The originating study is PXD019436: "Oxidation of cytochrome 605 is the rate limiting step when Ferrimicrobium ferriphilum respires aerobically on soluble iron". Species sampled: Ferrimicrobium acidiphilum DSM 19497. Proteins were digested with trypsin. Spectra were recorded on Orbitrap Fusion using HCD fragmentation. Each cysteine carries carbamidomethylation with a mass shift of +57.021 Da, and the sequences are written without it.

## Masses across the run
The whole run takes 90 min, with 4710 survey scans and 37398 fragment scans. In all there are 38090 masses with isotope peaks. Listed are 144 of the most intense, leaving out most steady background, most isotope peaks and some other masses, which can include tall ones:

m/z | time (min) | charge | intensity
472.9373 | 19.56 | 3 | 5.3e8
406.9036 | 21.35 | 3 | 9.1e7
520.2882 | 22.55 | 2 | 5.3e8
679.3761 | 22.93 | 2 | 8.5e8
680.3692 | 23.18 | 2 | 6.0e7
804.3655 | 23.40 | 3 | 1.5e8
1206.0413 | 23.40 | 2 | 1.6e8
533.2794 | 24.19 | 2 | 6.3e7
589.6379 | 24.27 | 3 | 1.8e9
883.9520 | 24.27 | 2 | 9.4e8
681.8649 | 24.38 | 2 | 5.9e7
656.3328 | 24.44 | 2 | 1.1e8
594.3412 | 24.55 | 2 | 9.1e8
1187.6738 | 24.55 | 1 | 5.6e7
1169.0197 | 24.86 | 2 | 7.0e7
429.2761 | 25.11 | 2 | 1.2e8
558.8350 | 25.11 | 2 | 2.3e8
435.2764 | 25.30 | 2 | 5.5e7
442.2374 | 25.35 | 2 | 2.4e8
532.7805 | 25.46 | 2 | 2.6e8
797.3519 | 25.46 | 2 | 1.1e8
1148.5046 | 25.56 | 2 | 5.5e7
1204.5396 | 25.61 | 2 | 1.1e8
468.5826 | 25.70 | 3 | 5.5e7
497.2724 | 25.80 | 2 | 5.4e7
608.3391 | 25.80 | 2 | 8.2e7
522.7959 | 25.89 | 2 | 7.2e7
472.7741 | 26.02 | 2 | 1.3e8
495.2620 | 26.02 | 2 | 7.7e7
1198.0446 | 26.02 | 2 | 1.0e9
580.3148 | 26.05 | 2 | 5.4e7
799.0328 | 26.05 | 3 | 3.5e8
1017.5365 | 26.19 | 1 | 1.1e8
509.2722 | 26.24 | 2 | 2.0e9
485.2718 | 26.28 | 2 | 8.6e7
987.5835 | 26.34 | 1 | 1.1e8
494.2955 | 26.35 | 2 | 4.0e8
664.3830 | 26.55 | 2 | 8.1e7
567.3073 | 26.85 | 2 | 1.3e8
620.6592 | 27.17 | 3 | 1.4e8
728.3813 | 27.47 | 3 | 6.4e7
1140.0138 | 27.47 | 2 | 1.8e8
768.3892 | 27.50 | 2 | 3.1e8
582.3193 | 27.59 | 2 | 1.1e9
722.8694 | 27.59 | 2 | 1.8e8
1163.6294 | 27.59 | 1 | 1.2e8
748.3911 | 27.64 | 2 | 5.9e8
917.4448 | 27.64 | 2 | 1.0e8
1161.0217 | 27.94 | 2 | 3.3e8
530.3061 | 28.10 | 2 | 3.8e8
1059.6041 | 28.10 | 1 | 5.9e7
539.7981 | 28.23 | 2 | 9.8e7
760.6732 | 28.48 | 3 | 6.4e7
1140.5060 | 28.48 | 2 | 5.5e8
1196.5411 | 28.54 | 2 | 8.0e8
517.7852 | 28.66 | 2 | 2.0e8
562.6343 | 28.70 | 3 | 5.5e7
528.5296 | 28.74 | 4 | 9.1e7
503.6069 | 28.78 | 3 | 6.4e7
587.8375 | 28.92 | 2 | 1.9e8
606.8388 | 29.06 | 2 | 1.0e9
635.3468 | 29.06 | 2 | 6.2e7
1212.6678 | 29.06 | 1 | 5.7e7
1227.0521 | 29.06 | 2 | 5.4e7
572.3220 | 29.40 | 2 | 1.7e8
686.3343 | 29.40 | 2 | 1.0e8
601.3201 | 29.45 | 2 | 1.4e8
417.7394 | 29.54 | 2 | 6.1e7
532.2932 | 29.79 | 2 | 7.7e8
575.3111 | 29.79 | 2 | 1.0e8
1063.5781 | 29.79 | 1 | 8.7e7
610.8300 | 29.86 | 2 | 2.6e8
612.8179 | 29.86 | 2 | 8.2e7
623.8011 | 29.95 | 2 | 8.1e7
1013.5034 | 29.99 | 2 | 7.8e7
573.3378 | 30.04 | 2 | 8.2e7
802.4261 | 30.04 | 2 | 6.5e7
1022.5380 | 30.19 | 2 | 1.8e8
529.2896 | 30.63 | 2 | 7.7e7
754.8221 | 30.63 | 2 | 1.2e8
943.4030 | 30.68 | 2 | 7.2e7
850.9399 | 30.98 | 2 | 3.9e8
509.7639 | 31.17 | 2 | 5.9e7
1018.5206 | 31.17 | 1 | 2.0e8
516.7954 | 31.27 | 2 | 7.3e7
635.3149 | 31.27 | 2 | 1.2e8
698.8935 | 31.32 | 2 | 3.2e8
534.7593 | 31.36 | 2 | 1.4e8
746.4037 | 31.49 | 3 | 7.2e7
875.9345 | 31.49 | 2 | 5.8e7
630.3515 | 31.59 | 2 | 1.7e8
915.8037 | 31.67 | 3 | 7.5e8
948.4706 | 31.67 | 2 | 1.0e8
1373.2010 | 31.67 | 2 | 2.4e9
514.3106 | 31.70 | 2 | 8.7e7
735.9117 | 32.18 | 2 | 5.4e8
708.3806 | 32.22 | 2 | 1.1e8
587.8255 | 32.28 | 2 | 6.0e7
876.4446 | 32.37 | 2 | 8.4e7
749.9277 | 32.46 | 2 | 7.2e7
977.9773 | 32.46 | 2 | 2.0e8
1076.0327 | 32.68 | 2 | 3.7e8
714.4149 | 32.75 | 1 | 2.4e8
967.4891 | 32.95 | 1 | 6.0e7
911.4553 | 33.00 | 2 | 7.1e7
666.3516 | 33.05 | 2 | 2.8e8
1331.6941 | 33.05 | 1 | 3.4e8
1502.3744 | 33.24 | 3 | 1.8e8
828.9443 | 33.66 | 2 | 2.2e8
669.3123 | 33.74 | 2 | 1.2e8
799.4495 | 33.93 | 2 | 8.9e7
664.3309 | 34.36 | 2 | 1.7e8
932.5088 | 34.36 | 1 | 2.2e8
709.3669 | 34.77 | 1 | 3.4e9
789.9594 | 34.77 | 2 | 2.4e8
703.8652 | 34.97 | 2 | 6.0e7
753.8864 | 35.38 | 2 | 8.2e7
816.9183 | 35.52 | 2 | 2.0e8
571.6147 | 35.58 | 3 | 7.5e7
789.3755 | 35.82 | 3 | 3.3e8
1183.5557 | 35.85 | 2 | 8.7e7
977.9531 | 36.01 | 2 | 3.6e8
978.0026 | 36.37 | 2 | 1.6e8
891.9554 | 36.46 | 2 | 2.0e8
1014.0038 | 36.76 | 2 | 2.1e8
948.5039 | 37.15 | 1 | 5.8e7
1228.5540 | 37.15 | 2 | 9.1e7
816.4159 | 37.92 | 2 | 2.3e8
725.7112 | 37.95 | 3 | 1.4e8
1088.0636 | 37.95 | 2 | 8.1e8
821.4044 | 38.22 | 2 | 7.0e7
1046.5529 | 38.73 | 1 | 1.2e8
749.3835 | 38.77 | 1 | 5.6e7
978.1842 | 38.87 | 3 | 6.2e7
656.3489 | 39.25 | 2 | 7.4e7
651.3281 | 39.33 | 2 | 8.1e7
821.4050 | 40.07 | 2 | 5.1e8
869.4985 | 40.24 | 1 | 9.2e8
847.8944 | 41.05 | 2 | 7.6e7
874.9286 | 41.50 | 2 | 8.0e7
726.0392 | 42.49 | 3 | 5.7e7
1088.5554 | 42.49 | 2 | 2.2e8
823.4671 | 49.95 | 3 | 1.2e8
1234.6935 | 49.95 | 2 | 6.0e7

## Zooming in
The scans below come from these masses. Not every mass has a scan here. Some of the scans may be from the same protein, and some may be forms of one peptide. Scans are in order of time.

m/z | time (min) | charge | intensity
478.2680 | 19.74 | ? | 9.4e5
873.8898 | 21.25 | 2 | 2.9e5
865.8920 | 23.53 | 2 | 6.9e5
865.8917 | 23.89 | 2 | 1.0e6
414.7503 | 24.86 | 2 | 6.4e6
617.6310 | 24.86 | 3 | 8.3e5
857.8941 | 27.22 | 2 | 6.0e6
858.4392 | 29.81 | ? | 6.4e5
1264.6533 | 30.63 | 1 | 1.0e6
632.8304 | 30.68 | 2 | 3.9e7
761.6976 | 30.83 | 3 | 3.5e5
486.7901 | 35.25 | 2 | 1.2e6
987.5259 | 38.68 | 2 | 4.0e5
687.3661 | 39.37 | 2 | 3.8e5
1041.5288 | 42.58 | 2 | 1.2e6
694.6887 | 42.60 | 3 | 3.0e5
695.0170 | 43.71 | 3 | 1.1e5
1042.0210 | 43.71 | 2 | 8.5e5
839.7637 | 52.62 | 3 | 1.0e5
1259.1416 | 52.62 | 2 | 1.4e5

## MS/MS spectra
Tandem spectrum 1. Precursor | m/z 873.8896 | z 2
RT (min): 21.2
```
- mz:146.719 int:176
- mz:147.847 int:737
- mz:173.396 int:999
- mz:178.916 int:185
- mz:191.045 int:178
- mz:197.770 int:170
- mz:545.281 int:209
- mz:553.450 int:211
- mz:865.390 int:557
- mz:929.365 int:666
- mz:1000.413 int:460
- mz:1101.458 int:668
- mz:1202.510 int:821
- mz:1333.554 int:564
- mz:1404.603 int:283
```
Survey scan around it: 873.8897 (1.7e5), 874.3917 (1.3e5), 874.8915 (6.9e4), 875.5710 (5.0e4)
Proposed peptide: LGTAAMTTAGM[Oxidation]STDQM[Oxidation]K
ID confidence: fairly high
Runners-up: -
Protein: Serine hydroxymethyltransferase (glyA, A0A0D8FYN4)
Identified fragments: 1202.510 = y11 | 1101.458 = y10 | 929.365 = y8 | 1333.554 = y12 | 865.390 = prec-17(2+) | 1000.413 = y9 | 1404.603 = y13 | 545.281 = b6

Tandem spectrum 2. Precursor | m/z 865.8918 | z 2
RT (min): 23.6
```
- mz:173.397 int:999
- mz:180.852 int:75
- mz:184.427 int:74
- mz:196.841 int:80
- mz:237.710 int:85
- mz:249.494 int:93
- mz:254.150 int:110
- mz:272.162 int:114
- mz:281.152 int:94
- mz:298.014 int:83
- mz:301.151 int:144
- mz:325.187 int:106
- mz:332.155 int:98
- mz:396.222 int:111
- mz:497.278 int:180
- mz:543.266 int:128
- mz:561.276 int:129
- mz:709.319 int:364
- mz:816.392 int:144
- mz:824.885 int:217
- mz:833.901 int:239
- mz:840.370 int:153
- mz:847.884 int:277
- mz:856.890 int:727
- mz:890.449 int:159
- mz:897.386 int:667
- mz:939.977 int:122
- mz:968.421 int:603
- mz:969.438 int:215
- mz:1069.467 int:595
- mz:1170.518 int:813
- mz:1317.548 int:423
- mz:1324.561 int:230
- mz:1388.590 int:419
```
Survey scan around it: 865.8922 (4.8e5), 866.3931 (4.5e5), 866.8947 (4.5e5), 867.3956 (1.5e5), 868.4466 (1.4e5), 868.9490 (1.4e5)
Proposed peptide: LGTAAM[Oxidation]TTAGMSTDQMK
ID confidence: high
Runners-up: -
Protein: Serine hydroxymethyltransferase (glyA, A0A0D8FYN4)
Identified fragments: 1170.518 = y11 | 856.890 = prec-18(2+) | 897.386 = y8 | 968.421 = y9 | 1069.467 = y10 | 1317.548 = y12 | 1388.590 = y13 | 709.319 = y6 | 833.901 = prec-64(2+) | 840.370 = y7 | 816.392 = b9-18 | 301.151 = int(GTAA) | 561.276 = b6 | 543.266 = b6-18 | 272.162 = b3 | 396.222 = b5-18 | 254.150 = b3-18 | 325.187 = b4-18

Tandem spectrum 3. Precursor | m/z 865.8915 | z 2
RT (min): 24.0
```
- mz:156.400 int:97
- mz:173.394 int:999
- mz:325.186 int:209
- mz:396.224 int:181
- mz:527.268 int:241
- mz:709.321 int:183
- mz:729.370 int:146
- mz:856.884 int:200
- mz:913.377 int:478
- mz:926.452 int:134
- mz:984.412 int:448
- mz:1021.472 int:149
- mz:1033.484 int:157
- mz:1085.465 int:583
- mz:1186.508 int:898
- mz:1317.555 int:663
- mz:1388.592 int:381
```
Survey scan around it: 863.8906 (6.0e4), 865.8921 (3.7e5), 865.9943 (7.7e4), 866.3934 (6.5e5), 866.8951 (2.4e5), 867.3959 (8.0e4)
Same precursor as scan 2 and at about the same time. A modification may sit on another residue here, which would move the fragments between the two sites. Shared peaks include that scan's y6, y12 and y13.
Proposed peptide: LGTAAMTTAGM[Oxidation]STDQMK
ID confidence: fairly high
Runners-up: LGTAAMTTAGMSTDQM[Oxidation]K (very low)
The doubt is over which residue is modified.
Protein: Serine hydroxymethyltransferase (glyA, A0A0D8FYN4)
Identified fragments, taking the likeliest candidate: 1186.508 = y11 | 1317.555 = y12 | 1085.465 = y10 | 913.377 = y8 | 984.412 = y9 | 1388.592 = y13 | 527.268 = b6-18 | 325.186 = b4-18 | 856.884 = prec-18(2+) | 709.321 = y6 | 396.224 = b5-18 | 1021.472 = y10-64 | 729.370 = b8-18

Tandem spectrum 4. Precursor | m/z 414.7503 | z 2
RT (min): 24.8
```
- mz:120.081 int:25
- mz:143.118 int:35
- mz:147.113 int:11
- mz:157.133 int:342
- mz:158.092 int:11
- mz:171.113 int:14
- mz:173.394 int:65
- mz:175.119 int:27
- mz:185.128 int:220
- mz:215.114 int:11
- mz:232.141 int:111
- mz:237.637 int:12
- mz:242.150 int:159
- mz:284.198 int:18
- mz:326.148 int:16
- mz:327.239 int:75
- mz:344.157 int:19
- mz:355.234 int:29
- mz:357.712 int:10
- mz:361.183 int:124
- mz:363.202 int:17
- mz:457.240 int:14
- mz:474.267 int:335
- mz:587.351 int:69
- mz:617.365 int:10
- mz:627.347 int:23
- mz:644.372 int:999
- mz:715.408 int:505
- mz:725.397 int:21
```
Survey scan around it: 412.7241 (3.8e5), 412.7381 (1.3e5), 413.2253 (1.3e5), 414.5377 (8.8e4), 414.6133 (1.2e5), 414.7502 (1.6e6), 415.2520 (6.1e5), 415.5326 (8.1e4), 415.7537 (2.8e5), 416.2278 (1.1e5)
Proposed peptide: LAGLIEGR
ID confidence: high
Runners-up: -
Protein: 4-hydroxy-tetrahydrodipicolinate synthase (dapA1, A0A0D8FWS0)
Identified fragments: 644.372 = y6 | 715.408 = y7 | 157.133 = a2 | 474.267 = y4 | 185.128 = b2 | 242.150 = b3 | 361.183 = y3 | 232.141 = y2 | 327.239 = a4 | 587.351 = y5 | 143.118 = int(GL-28) | 355.234 = b4 | 175.119 = y1 | 627.347 = y6-17 | 344.157 = y3-17 | 284.198 = int(GLI) | 457.240 = y4-17 | 171.113 = int(GL) | 237.637 = y4(2+) | 158.092 = y1-17 | 215.114 = y2-17

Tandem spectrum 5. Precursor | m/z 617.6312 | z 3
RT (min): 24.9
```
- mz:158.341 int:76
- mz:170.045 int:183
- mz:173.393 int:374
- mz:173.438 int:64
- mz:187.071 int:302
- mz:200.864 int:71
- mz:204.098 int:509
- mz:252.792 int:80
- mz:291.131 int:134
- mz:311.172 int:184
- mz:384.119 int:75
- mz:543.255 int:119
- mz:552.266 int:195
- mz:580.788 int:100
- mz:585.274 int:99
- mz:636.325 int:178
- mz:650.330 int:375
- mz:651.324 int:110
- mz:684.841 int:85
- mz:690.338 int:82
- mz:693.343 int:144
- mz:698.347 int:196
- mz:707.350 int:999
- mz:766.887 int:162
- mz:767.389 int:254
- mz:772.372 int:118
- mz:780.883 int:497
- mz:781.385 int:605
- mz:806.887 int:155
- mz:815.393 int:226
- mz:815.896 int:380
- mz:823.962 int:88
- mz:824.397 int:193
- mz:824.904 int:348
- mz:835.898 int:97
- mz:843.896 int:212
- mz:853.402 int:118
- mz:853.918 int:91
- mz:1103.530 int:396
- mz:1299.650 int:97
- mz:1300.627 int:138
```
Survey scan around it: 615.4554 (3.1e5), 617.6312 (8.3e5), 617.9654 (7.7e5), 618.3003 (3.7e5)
Proposed peptide: LDQGGHLTHGSPVNFSGQ
ID confidence: fairly high
Runners-up: -
Protein: Serine hydroxymethyltransferase (glyA, A0A0D8FYN4)
Identified fragments: 707.350 = b14(2+) | 781.385 = b15(2+) isotope | 204.098 = y2 | 780.883 = b15(2+) | 1103.530 = b11 | 815.896 = b16-18(2+) isotope | 650.330 = b13(2+) | 824.904 = b16(2+) isotope | 187.071 = y2-17 | 815.393 = b16-18(2+) | 698.347 = b14-18(2+) | 552.266 = b11(2+) | 824.397 = b16(2+) | 311.172 = int(PVN) | 291.131 = y3 | 772.372 = b15-17(2+) | 1299.650 = b13

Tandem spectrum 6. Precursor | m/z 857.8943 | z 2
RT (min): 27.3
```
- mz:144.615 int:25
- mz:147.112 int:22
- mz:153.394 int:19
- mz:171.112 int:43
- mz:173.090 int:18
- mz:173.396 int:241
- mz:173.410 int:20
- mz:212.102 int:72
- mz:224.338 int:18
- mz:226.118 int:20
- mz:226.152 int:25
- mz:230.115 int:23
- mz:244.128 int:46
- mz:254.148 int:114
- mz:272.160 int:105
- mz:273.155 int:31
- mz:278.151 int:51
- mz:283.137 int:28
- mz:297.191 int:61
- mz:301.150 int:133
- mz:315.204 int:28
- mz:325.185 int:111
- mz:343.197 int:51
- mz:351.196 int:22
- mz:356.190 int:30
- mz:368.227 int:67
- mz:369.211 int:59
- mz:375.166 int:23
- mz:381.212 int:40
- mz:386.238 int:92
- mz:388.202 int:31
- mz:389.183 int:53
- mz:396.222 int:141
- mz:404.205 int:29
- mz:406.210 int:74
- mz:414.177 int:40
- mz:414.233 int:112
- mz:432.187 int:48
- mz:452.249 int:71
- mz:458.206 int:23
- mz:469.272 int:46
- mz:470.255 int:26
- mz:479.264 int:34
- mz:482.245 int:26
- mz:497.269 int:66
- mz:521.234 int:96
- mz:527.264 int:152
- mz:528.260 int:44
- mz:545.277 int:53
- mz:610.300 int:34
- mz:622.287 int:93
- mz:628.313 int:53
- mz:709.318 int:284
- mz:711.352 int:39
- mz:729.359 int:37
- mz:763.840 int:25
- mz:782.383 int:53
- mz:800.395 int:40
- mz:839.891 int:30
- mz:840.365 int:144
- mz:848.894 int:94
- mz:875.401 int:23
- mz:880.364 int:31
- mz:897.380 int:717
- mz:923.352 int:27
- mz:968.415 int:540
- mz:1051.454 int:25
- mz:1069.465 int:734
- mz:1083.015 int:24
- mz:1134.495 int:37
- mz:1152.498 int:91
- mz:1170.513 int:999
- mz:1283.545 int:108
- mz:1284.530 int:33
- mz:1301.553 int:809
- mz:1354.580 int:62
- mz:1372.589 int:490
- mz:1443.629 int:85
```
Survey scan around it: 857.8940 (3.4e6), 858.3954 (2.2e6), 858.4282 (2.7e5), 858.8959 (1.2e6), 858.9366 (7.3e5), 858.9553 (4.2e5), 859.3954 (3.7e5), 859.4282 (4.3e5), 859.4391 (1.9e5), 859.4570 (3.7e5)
Against scan 3, the neutral mass is about 15.99 Da lighter. Shared peaks include that scan's y6. Moved by the same mass: scan 3's y8 to 897.380, y9 to 968.415, y10 to 1069.465, y11 to 1170.513, y12 to 1301.553.
Proposed peptide: LGTAAMTTAGMSTDQMK
ID confidence: high
Runners-up: -
Protein: Serine hydroxymethyltransferase (glyA, A0A0D8FYN4)
Identified fragments: 1170.513 = y11 | 1301.553 = y12 | 1069.465 = y10 | 897.380 = y8 | 968.415 = y9 | 1372.589 = y13 | 709.318 = y6 | 527.264 = b6-18 | 840.365 = y7 | 396.222 = b5-18 | 301.150 = int(GTAA) | 254.148 = b3-18 | 414.233 = b5 | 325.185 = b4-18 | 1283.545 = y12-18 | 272.160 = b3 | 521.234 = y4 | 848.894 = prec-18(2+) | 622.287 = y5 | 386.238 = a5 | 1152.498 = y11-18 | 1443.629 = y14 | 406.210 = y3 | 212.102 = int(GTA-18) | 1354.580 = y13-18 | 389.183 = y3-17 | 628.313 = b7-18 | 545.277 = b6 | 278.151 = y2 | 343.197 = b4 | 244.128 = int(TAA) | 171.112 = b2 | 800.395 = b9-18 | 729.359 = b8-18 | 1284.530 = y12-17 | 388.202 = y3-18 | 315.204 = a4 | 763.840 = y15-18(2+) | 1051.454 = y10-18 | 230.115 = int(GTA) | 147.112 = y1 | 226.118 = int(TAA-18)

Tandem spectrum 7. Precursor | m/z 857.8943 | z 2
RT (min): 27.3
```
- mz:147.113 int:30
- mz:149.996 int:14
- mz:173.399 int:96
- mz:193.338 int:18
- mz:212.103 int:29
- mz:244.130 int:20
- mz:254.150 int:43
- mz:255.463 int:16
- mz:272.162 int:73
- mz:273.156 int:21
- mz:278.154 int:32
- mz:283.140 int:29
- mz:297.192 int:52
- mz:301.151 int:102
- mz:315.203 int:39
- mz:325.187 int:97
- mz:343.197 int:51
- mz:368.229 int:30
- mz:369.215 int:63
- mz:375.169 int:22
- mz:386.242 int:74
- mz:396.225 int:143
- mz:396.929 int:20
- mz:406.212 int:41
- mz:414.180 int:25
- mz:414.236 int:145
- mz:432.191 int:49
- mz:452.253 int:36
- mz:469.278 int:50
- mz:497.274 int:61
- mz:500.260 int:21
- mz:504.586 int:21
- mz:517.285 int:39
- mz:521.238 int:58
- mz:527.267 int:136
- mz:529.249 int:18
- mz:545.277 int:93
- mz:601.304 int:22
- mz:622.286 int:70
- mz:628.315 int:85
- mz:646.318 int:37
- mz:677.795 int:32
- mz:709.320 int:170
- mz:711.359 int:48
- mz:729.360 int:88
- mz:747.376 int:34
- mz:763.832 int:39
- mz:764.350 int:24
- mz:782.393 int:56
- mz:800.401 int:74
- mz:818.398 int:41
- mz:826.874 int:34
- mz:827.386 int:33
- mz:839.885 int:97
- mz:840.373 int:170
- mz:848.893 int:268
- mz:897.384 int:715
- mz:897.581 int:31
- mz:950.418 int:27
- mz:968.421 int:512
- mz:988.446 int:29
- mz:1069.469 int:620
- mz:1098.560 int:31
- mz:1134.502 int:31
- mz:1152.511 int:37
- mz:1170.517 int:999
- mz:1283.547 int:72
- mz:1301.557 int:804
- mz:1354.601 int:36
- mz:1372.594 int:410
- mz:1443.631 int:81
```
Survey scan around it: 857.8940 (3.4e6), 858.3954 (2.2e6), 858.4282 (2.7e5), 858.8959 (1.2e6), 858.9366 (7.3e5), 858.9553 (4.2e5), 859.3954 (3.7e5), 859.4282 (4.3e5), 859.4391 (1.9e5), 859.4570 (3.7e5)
The same precursor as scan 6 and at about the same time. Recurring here: that scan's y6, y8, y9, y10, y11, y12, y13 and y14.
Proposed peptide: LGTAAMTTAGMSTDQMK
ID confidence: high
Runners-up: -
Protein: Serine hydroxymethyltransferase (glyA, A0A0D8FYN4)
Identified fragments: 1170.517 = y11 | 1301.557 = y12 | 897.384 = y8 | 1069.469 = y10 | 968.421 = y9 | 1372.594 = y13 | 848.893 = prec-18(2+) | 709.320 = y6 | 414.236 = b5 | 396.225 = b5-18 | 527.267 = b6-18 | 301.151 = int(GTAA) | 325.187 = b4-18 | 545.277 = b6 | 729.360 = b8-18 | 628.315 = b7-18 | 1443.631 = y14 | 800.401 = b9-18 | 386.242 = a5 | 272.162 = b3 | 1283.547 = y12-18 | 622.286 = y5 | 521.238 = y4 | 343.197 = b4 | 254.150 = b3-18 | 406.212 = y3 | 763.832 = y15-18(2+) | 517.285 = a6 | 315.203 = a4 | 1152.511 = y11-18 | 747.376 = b8 | 677.795 = y13-18(2+) | 278.154 = y2 | 147.113 = y1 | 950.418 = y9-18 | 375.169 = int(TAAM) | 244.130 = int(TAA)

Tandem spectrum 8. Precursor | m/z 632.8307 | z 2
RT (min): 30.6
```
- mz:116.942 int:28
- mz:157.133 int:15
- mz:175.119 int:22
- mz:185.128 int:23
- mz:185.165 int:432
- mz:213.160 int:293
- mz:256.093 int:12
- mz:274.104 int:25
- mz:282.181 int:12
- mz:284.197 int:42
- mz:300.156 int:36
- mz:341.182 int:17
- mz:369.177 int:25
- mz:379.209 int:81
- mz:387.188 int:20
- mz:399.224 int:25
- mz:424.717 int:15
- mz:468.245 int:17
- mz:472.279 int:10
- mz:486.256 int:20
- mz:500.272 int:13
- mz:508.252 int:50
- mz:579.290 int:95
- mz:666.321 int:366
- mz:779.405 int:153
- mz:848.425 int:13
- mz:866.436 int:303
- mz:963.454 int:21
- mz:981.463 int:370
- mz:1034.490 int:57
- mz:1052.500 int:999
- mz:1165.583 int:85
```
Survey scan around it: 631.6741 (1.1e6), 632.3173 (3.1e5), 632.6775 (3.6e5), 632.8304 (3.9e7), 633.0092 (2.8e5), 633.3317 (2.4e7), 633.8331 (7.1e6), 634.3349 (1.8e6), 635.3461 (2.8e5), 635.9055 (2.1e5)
Proposed peptide: VLADSLSAEGFR
ID confidence: high
Runners-up: -
Protein: Serine hydroxymethyltransferase (glyA, A0A0D8FYN4)
Identified fragments: 1052.500 = y10 | 185.165 = a2 | 981.463 = y9 | 666.321 = y6 | 866.436 = y8 | 213.160 = b2 | 779.405 = y7 | 579.290 = y5 | 1165.583 = y11 | 379.209 = y3 | 1034.490 = y10-18 | 508.252 = y4 | 284.197 = b3 | 300.156 = int(LAD) | 274.104 = int(ADS) | 399.224 = b4 | 185.128 = int(LA) | 175.119 = y1 | 963.454 = y9-18 | 387.188 = int(LADS) | 486.256 = b5 | 468.245 = b5-18 | 157.133 = int(LA-28) | 424.717 = y8-18(2+) | 848.425 = y8-18 | 256.093 = int(ADS-18)

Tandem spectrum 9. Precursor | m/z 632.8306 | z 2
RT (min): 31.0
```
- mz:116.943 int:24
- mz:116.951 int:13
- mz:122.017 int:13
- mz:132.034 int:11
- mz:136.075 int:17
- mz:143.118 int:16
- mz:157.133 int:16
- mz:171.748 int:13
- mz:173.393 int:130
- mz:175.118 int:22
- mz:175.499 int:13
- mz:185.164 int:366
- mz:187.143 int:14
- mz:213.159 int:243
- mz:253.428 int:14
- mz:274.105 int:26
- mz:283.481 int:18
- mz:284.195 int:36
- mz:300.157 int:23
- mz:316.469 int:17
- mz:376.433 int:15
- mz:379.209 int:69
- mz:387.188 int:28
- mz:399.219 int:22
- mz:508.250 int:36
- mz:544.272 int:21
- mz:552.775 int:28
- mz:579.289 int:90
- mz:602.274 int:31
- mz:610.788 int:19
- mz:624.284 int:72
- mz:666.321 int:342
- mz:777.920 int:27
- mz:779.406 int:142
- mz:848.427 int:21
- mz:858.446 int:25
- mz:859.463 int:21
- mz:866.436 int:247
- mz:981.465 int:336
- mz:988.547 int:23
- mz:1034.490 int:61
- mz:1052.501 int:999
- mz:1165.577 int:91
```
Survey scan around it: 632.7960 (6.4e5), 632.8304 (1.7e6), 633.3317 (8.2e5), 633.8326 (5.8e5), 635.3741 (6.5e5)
The same precursor as scan 8 and at about the same time. The peaks in common include that scan's y4, y5, y6, y7, y8, y9, y10 and y11.
Proposed peptide: VLADSLSAEGFR
ID confidence: high
Runners-up: -
Protein: Serine hydroxymethyltransferase (glyA, A0A0D8FYN4)
Identified fragments: 1052.501 = y10 | 185.164 = a2 | 666.321 = y6 | 981.465 = y9 | 866.436 = y8 | 213.159 = b2 | 779.406 = y7 | 1165.577 = y11 | 579.289 = y5 | 379.209 = y3 | 1034.490 = y10-18 | 508.250 = y4 | 284.195 = b3 | 387.188 = int(LADS) | 274.105 = int(ADS) | 300.157 = int(LAD) | 175.118 = y1 | 399.219 = b4 | 848.427 = y8-18

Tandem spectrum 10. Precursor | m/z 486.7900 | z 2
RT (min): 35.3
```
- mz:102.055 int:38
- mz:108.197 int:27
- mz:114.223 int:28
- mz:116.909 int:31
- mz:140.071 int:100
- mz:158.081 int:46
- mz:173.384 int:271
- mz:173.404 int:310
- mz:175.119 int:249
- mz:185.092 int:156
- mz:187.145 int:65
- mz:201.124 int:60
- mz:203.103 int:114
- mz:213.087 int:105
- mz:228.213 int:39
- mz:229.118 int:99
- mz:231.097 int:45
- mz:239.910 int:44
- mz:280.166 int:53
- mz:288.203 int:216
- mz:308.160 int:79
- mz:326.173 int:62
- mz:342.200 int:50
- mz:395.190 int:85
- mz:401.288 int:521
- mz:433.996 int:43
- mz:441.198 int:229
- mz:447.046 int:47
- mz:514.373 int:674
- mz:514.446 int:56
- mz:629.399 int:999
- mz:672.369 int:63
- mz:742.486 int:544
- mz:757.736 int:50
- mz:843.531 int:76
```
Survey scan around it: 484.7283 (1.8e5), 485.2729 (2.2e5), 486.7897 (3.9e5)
Proposed peptide: ETLDLLLR
ID confidence: high
Runners-up: -
Protein: UvrABC system protein C (uvrC, A0A0D8FUS6)
Identified fragments: 629.399 = y5 | 514.373 = y4 | 742.486 = y6 | 401.288 = y3 | 175.119 = y1 | 441.198 = b4-18 | 288.203 = y2 | 203.103 = a2 | 213.087 = b2-18 | 229.118 = int(LD) | 843.531 = y7 | 326.173 = b3-18 | 201.124 = int(LD-28) | 342.200 = int(LDL) | 231.097 = b2 | 102.055 = a1

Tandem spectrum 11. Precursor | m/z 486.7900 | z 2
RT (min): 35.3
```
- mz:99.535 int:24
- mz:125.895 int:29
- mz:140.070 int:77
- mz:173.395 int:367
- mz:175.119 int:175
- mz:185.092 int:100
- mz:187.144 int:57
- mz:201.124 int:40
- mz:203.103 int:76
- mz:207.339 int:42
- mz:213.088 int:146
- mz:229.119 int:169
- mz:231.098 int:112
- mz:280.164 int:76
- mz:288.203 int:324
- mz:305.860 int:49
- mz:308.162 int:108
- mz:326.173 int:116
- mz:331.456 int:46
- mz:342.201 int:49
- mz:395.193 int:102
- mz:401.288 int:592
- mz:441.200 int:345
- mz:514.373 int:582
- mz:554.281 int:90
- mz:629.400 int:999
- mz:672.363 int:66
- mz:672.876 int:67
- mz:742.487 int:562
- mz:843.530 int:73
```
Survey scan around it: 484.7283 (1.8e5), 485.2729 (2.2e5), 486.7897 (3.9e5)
Same precursor as scan 10 and at about the same time. The peaks in common include that scan's b2, y1, y2, y3, y4, y5, y6 and y7.
Proposed peptide: ETLDLLLR
ID confidence: high
Runners-up: -
Protein: UvrABC system protein C (uvrC, A0A0D8FUS6)
Identified fragments: 629.400 = y5 | 401.288 = y3 | 514.373 = y4 | 742.487 = y6 | 441.200 = b4-18 | 288.203 = y2 | 175.119 = y1 | 229.119 = int(LD) | 213.088 = b2-18 | 326.173 = b3-18 | 231.098 = b2 | 554.281 = b5-18 | 203.103 = a2 | 843.530 = y7 | 342.201 = int(LDL) | 201.124 = int(LD-28)

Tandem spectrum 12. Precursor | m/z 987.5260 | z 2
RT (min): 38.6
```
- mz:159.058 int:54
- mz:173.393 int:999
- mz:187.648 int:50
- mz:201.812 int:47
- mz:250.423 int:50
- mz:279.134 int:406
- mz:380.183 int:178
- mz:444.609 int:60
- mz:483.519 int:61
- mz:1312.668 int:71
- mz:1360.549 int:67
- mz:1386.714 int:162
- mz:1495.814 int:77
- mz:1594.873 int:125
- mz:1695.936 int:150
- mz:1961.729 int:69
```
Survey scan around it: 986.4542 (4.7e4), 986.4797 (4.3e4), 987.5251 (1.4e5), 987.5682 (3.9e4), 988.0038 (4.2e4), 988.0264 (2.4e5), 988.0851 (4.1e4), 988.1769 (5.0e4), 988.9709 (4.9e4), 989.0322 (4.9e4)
Proposed peptide: LIKDAEEVGADGILAVTPY
ID confidence: low
Runners-up: -
Protein: 4-hydroxy-tetrahydrodipicolinate synthase (dapA1, A0A0D8FWS0), if the peptide is right
Identified fragments: 279.134 = y2 | 380.183 = y3 | 1695.936 = b17 | 1594.873 = b16 | 1495.814 = b15

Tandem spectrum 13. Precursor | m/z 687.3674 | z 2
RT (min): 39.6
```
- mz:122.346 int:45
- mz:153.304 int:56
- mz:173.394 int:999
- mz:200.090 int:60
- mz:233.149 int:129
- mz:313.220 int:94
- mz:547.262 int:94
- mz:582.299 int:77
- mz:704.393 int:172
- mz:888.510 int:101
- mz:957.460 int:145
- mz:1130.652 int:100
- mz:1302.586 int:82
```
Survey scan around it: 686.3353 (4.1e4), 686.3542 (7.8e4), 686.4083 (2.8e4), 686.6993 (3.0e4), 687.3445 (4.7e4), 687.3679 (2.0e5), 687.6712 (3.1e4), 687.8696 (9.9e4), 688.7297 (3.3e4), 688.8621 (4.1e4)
Proposed peptide: DQLEAITSVLER
ID confidence: fairly high
Runners-up: -
Protein: UvrABC system protein C (uvrC, A0A0D8FUS6)
Identified fragments: 704.393 = y6 | 888.510 = y8 | 1130.652 = y10

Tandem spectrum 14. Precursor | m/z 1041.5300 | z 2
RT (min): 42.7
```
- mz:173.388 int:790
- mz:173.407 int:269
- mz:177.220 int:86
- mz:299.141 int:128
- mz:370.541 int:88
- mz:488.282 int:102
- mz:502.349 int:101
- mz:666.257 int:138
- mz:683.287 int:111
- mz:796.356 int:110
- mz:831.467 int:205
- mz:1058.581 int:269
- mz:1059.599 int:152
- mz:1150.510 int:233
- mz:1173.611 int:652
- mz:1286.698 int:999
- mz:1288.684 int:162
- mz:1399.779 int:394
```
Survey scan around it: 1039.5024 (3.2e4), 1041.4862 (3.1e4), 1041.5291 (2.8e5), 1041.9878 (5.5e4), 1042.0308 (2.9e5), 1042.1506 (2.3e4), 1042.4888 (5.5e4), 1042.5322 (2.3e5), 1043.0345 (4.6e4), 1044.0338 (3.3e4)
Proposed peptide: YYGGNQIIDQVETLAIER
ID confidence: fairly high
Runners-up: -
Protein: Serine hydroxymethyltransferase (glyA, A0A0D8FYN4)
Identified fragments: 1286.698 = y11 | 1173.611 = y10 | 1399.779 = y12 | 1058.581 = y9 | 831.467 = y7 | 666.257 = b6-17 | 299.141 = a2 | 683.287 = b6 | 796.356 = b7 | 488.282 = y4

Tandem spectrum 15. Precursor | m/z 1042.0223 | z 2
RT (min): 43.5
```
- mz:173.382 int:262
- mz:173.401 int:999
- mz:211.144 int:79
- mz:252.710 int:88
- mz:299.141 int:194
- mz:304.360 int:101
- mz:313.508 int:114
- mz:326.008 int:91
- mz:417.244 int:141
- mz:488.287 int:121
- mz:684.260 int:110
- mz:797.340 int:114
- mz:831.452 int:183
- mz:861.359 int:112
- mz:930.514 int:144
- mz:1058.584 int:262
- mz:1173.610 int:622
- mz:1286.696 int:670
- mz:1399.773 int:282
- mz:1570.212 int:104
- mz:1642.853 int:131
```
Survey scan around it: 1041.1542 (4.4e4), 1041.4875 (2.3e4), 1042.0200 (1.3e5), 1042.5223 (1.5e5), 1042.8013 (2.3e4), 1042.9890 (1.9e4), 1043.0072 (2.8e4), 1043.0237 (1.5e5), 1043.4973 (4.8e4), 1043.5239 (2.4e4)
Compared with scan 14, the neutral mass is about 0.98 Da heavier. The peaks in common include that scan's y4, y7, y9, y10, y11 and y12. Moved by the same mass: that scan's b6 to 684.260, b7 to 797.340.
Proposed peptide: YYGGN[Deamidated]QIIDQVETLAIER
ID confidence: low
Runners-up: YYGGNQ[Deamidated]IIDQVETLAIER (low)
The doubt is over which residue is modified.
Protein: Serine hydroxymethyltransferase (glyA, A0A0D8FYN4)
Identified fragments, taking the likeliest candidate: 1286.696 = y11 | 1173.610 = y10 | 1399.773 = y12 | 1058.584 = y9 | 299.141 = a2 | 831.452 = y7 | 930.514 = y8 | 417.244 = y3 | 1642.853 = y14 | 488.287 = y4 | 797.340 = b7 | 684.260 = b6

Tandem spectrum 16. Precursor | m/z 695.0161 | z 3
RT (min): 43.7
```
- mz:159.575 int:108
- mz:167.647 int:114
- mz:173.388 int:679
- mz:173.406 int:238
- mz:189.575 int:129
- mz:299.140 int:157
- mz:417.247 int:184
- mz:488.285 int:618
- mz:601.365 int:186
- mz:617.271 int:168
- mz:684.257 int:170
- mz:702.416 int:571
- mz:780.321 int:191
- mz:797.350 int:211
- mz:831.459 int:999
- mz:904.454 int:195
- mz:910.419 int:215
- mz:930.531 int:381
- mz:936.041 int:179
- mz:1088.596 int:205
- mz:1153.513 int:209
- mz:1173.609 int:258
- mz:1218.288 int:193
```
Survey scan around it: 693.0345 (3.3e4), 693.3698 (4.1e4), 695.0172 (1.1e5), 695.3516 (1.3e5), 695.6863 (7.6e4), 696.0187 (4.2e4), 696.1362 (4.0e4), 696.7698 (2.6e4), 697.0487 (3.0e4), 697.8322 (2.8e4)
Compared with scan 14, the neutral mass is about 0.98 Da heavier. The peaks in common include that scan's y4, y7 and y10. Moved by the same mass: that scan's b6 to 684.257, b7 to 797.350.
Proposed peptide: YYGGN[Deamidated]QIIDQVETLAIER
ID confidence: low
Runners-up: YYGGNQ[Deamidated]IIDQVETLAIER (very low)
The doubt is over which residue is modified.
Protein: Serine hydroxymethyltransferase (glyA, A0A0D8FYN4)
Identified fragments, taking the likeliest candidate: 831.459 = y7 | 488.285 = y4 | 702.416 = y6 | 930.531 = y8 | 1173.609 = y10 | 910.419 = b8 | 797.350 = b7 | 1153.513 = b10 | 780.321 = b7-17 | 601.365 = y5 | 417.247 = y3 | 684.257 = b6 | 299.140 = a2

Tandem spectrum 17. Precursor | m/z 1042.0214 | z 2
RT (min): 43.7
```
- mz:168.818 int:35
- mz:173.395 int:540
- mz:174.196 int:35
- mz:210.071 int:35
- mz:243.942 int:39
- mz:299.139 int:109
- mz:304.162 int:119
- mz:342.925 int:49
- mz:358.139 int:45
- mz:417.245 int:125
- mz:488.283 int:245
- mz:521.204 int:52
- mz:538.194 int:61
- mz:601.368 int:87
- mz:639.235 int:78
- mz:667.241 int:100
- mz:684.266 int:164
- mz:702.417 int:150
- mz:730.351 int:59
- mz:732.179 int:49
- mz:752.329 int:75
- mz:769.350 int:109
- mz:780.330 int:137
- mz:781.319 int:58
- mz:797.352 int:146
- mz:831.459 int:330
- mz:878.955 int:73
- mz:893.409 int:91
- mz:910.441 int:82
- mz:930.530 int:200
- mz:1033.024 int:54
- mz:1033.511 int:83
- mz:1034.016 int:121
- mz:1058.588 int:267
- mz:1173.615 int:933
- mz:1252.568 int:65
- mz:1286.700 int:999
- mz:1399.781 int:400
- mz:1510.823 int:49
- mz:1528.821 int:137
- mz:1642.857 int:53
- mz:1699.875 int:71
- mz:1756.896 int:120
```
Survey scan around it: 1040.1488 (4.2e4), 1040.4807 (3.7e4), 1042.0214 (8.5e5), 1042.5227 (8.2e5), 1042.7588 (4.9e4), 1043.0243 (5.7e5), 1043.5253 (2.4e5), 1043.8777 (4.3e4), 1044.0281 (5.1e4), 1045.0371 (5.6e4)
Against scan 14, the neutral mass is about 0.98 Da heavier. The peaks in common include scan 14's y4, y7, y9, y10, y11 and y12. Moved by the same mass: scan 14's b6 to 684.266, b7 to 797.352.
Proposed peptide: YYGGNQ[Deamidated]IIDQVETLAIER
ID confidence: fairly high
Runners-up: YYGGN[Deamidated]QIIDQVETLAIER (very low)
The doubt is over which residue is modified.
Protein: Serine hydroxymethyltransferase (glyA, A0A0D8FYN4)
Identified fragments, taking the likeliest candidate: 1286.700 = y11 | 1173.615 = y10 | 1399.781 = y12 | 831.459 = y7 | 1058.588 = y9 | 488.283 = y4 | 930.530 = y8 | 684.266 = b6 | 702.417 = y6 | 797.352 = b7 | 1528.821 = y13 | 780.330 = b7-17 | 417.245 = y3 | 1034.016 = prec-17(2+) isotope | 1756.896 = y16 | 304.162 = y2 | 299.139 = a2 | 769.350 = a7 | 667.241 = b6-17 | 893.409 = b8-17 | 601.368 = y5 | 1033.511 = prec-17(2+) | 910.441 = b8 | 878.955 = y16(2+) | 1699.875 = y15 | 1252.568 = b11 | 538.194 = b5-17 | 1033.024 = prec-18(2+) | 1642.857 = y14 | 1510.823 = y13-18 | 358.139 = int(GGNQ[Deamidated])

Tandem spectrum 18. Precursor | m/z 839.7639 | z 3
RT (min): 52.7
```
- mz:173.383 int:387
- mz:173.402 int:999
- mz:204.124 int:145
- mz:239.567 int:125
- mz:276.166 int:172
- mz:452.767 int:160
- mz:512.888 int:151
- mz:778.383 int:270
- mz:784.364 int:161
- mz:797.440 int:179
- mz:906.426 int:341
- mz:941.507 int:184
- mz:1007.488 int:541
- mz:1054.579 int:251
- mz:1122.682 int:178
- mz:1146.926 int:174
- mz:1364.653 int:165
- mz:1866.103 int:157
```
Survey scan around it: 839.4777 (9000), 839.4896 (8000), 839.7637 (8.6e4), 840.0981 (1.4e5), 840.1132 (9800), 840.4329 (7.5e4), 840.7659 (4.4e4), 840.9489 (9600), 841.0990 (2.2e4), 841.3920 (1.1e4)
Proposed peptide: VVGTN[Deamidated]GVVVDLVEDLTQEEMLTR
ID confidence: fairly high
Runners-up: -
Protein: UvrABC system protein C (uvrC, A0A0D8FUS6)
Identified fragments: 1007.488 = y8 | 906.426 = y7 | 778.383 = y6 | 1054.579 = b11 | 941.507 = b10 | 276.166 = y2 | 1364.653 = y11

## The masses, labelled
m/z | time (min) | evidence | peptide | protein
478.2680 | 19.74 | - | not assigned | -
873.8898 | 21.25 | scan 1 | LGTAAMTTAGM[Oxidation]STDQM[Oxidation]K | glyA
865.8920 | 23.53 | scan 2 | LGTAAM[Oxidation]TTAGMSTDQMK | glyA
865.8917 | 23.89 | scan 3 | LGTAAMTTAGM[Oxidation]STDQMK (site uncertain) | glyA
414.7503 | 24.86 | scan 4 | LAGLIEGR | dapA1
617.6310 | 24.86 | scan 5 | LDQGGHLTHGSPVNFSGQ | glyA
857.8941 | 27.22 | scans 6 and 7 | LGTAAMTTAGMSTDQMK | glyA
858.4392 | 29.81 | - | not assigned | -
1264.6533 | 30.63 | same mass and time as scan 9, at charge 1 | VLADSLSAEGFR | glyA
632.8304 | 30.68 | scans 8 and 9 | VLADSLSAEGFR | glyA
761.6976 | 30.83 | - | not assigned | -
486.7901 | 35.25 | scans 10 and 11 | ETLDLLLR | uvrC
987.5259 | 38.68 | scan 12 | LIKDAEEVGADGILAVTPY (uncertain) | dapA1, if the peptide is right
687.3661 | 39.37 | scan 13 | DQLEAITSVLER | uvrC
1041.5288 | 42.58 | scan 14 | YYGGNQIIDQVETLAIER | glyA
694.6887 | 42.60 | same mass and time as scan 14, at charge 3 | YYGGNQIIDQVETLAIER | glyA
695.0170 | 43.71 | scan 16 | YYGGN[Deamidated]QIIDQVETLAIER (site uncertain) | glyA
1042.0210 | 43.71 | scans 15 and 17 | YYGGNQ[Deamidated]IIDQVETLAIER (site uncertain) | glyA
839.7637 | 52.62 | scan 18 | VVGTN[Deamidated]GVVVDLVEDLTQEEMLTR | uvrC
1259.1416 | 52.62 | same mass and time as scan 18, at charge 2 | VVGTN[Deamidated]GVVVDLVEDLTQEEMLTR | uvrC

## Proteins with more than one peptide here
- Scans 1, 2, 3, 5, 6, 7, 8, 9, 14, 15, 16 and 17: 4 peptides of Serine hydroxymethyltransferase (glyA, A0A0D8FYN4). These scans cover residues 63-80, 120-137, 303-314 and 372-388 of its 426 residues.
- Scans 10, 11, 13 and 18: 3 peptides of UvrABC system protein C (uvrC, A0A0D8FUS6). These scans cover residues 138-145, 231-242 and 277-299 of its 626 residues.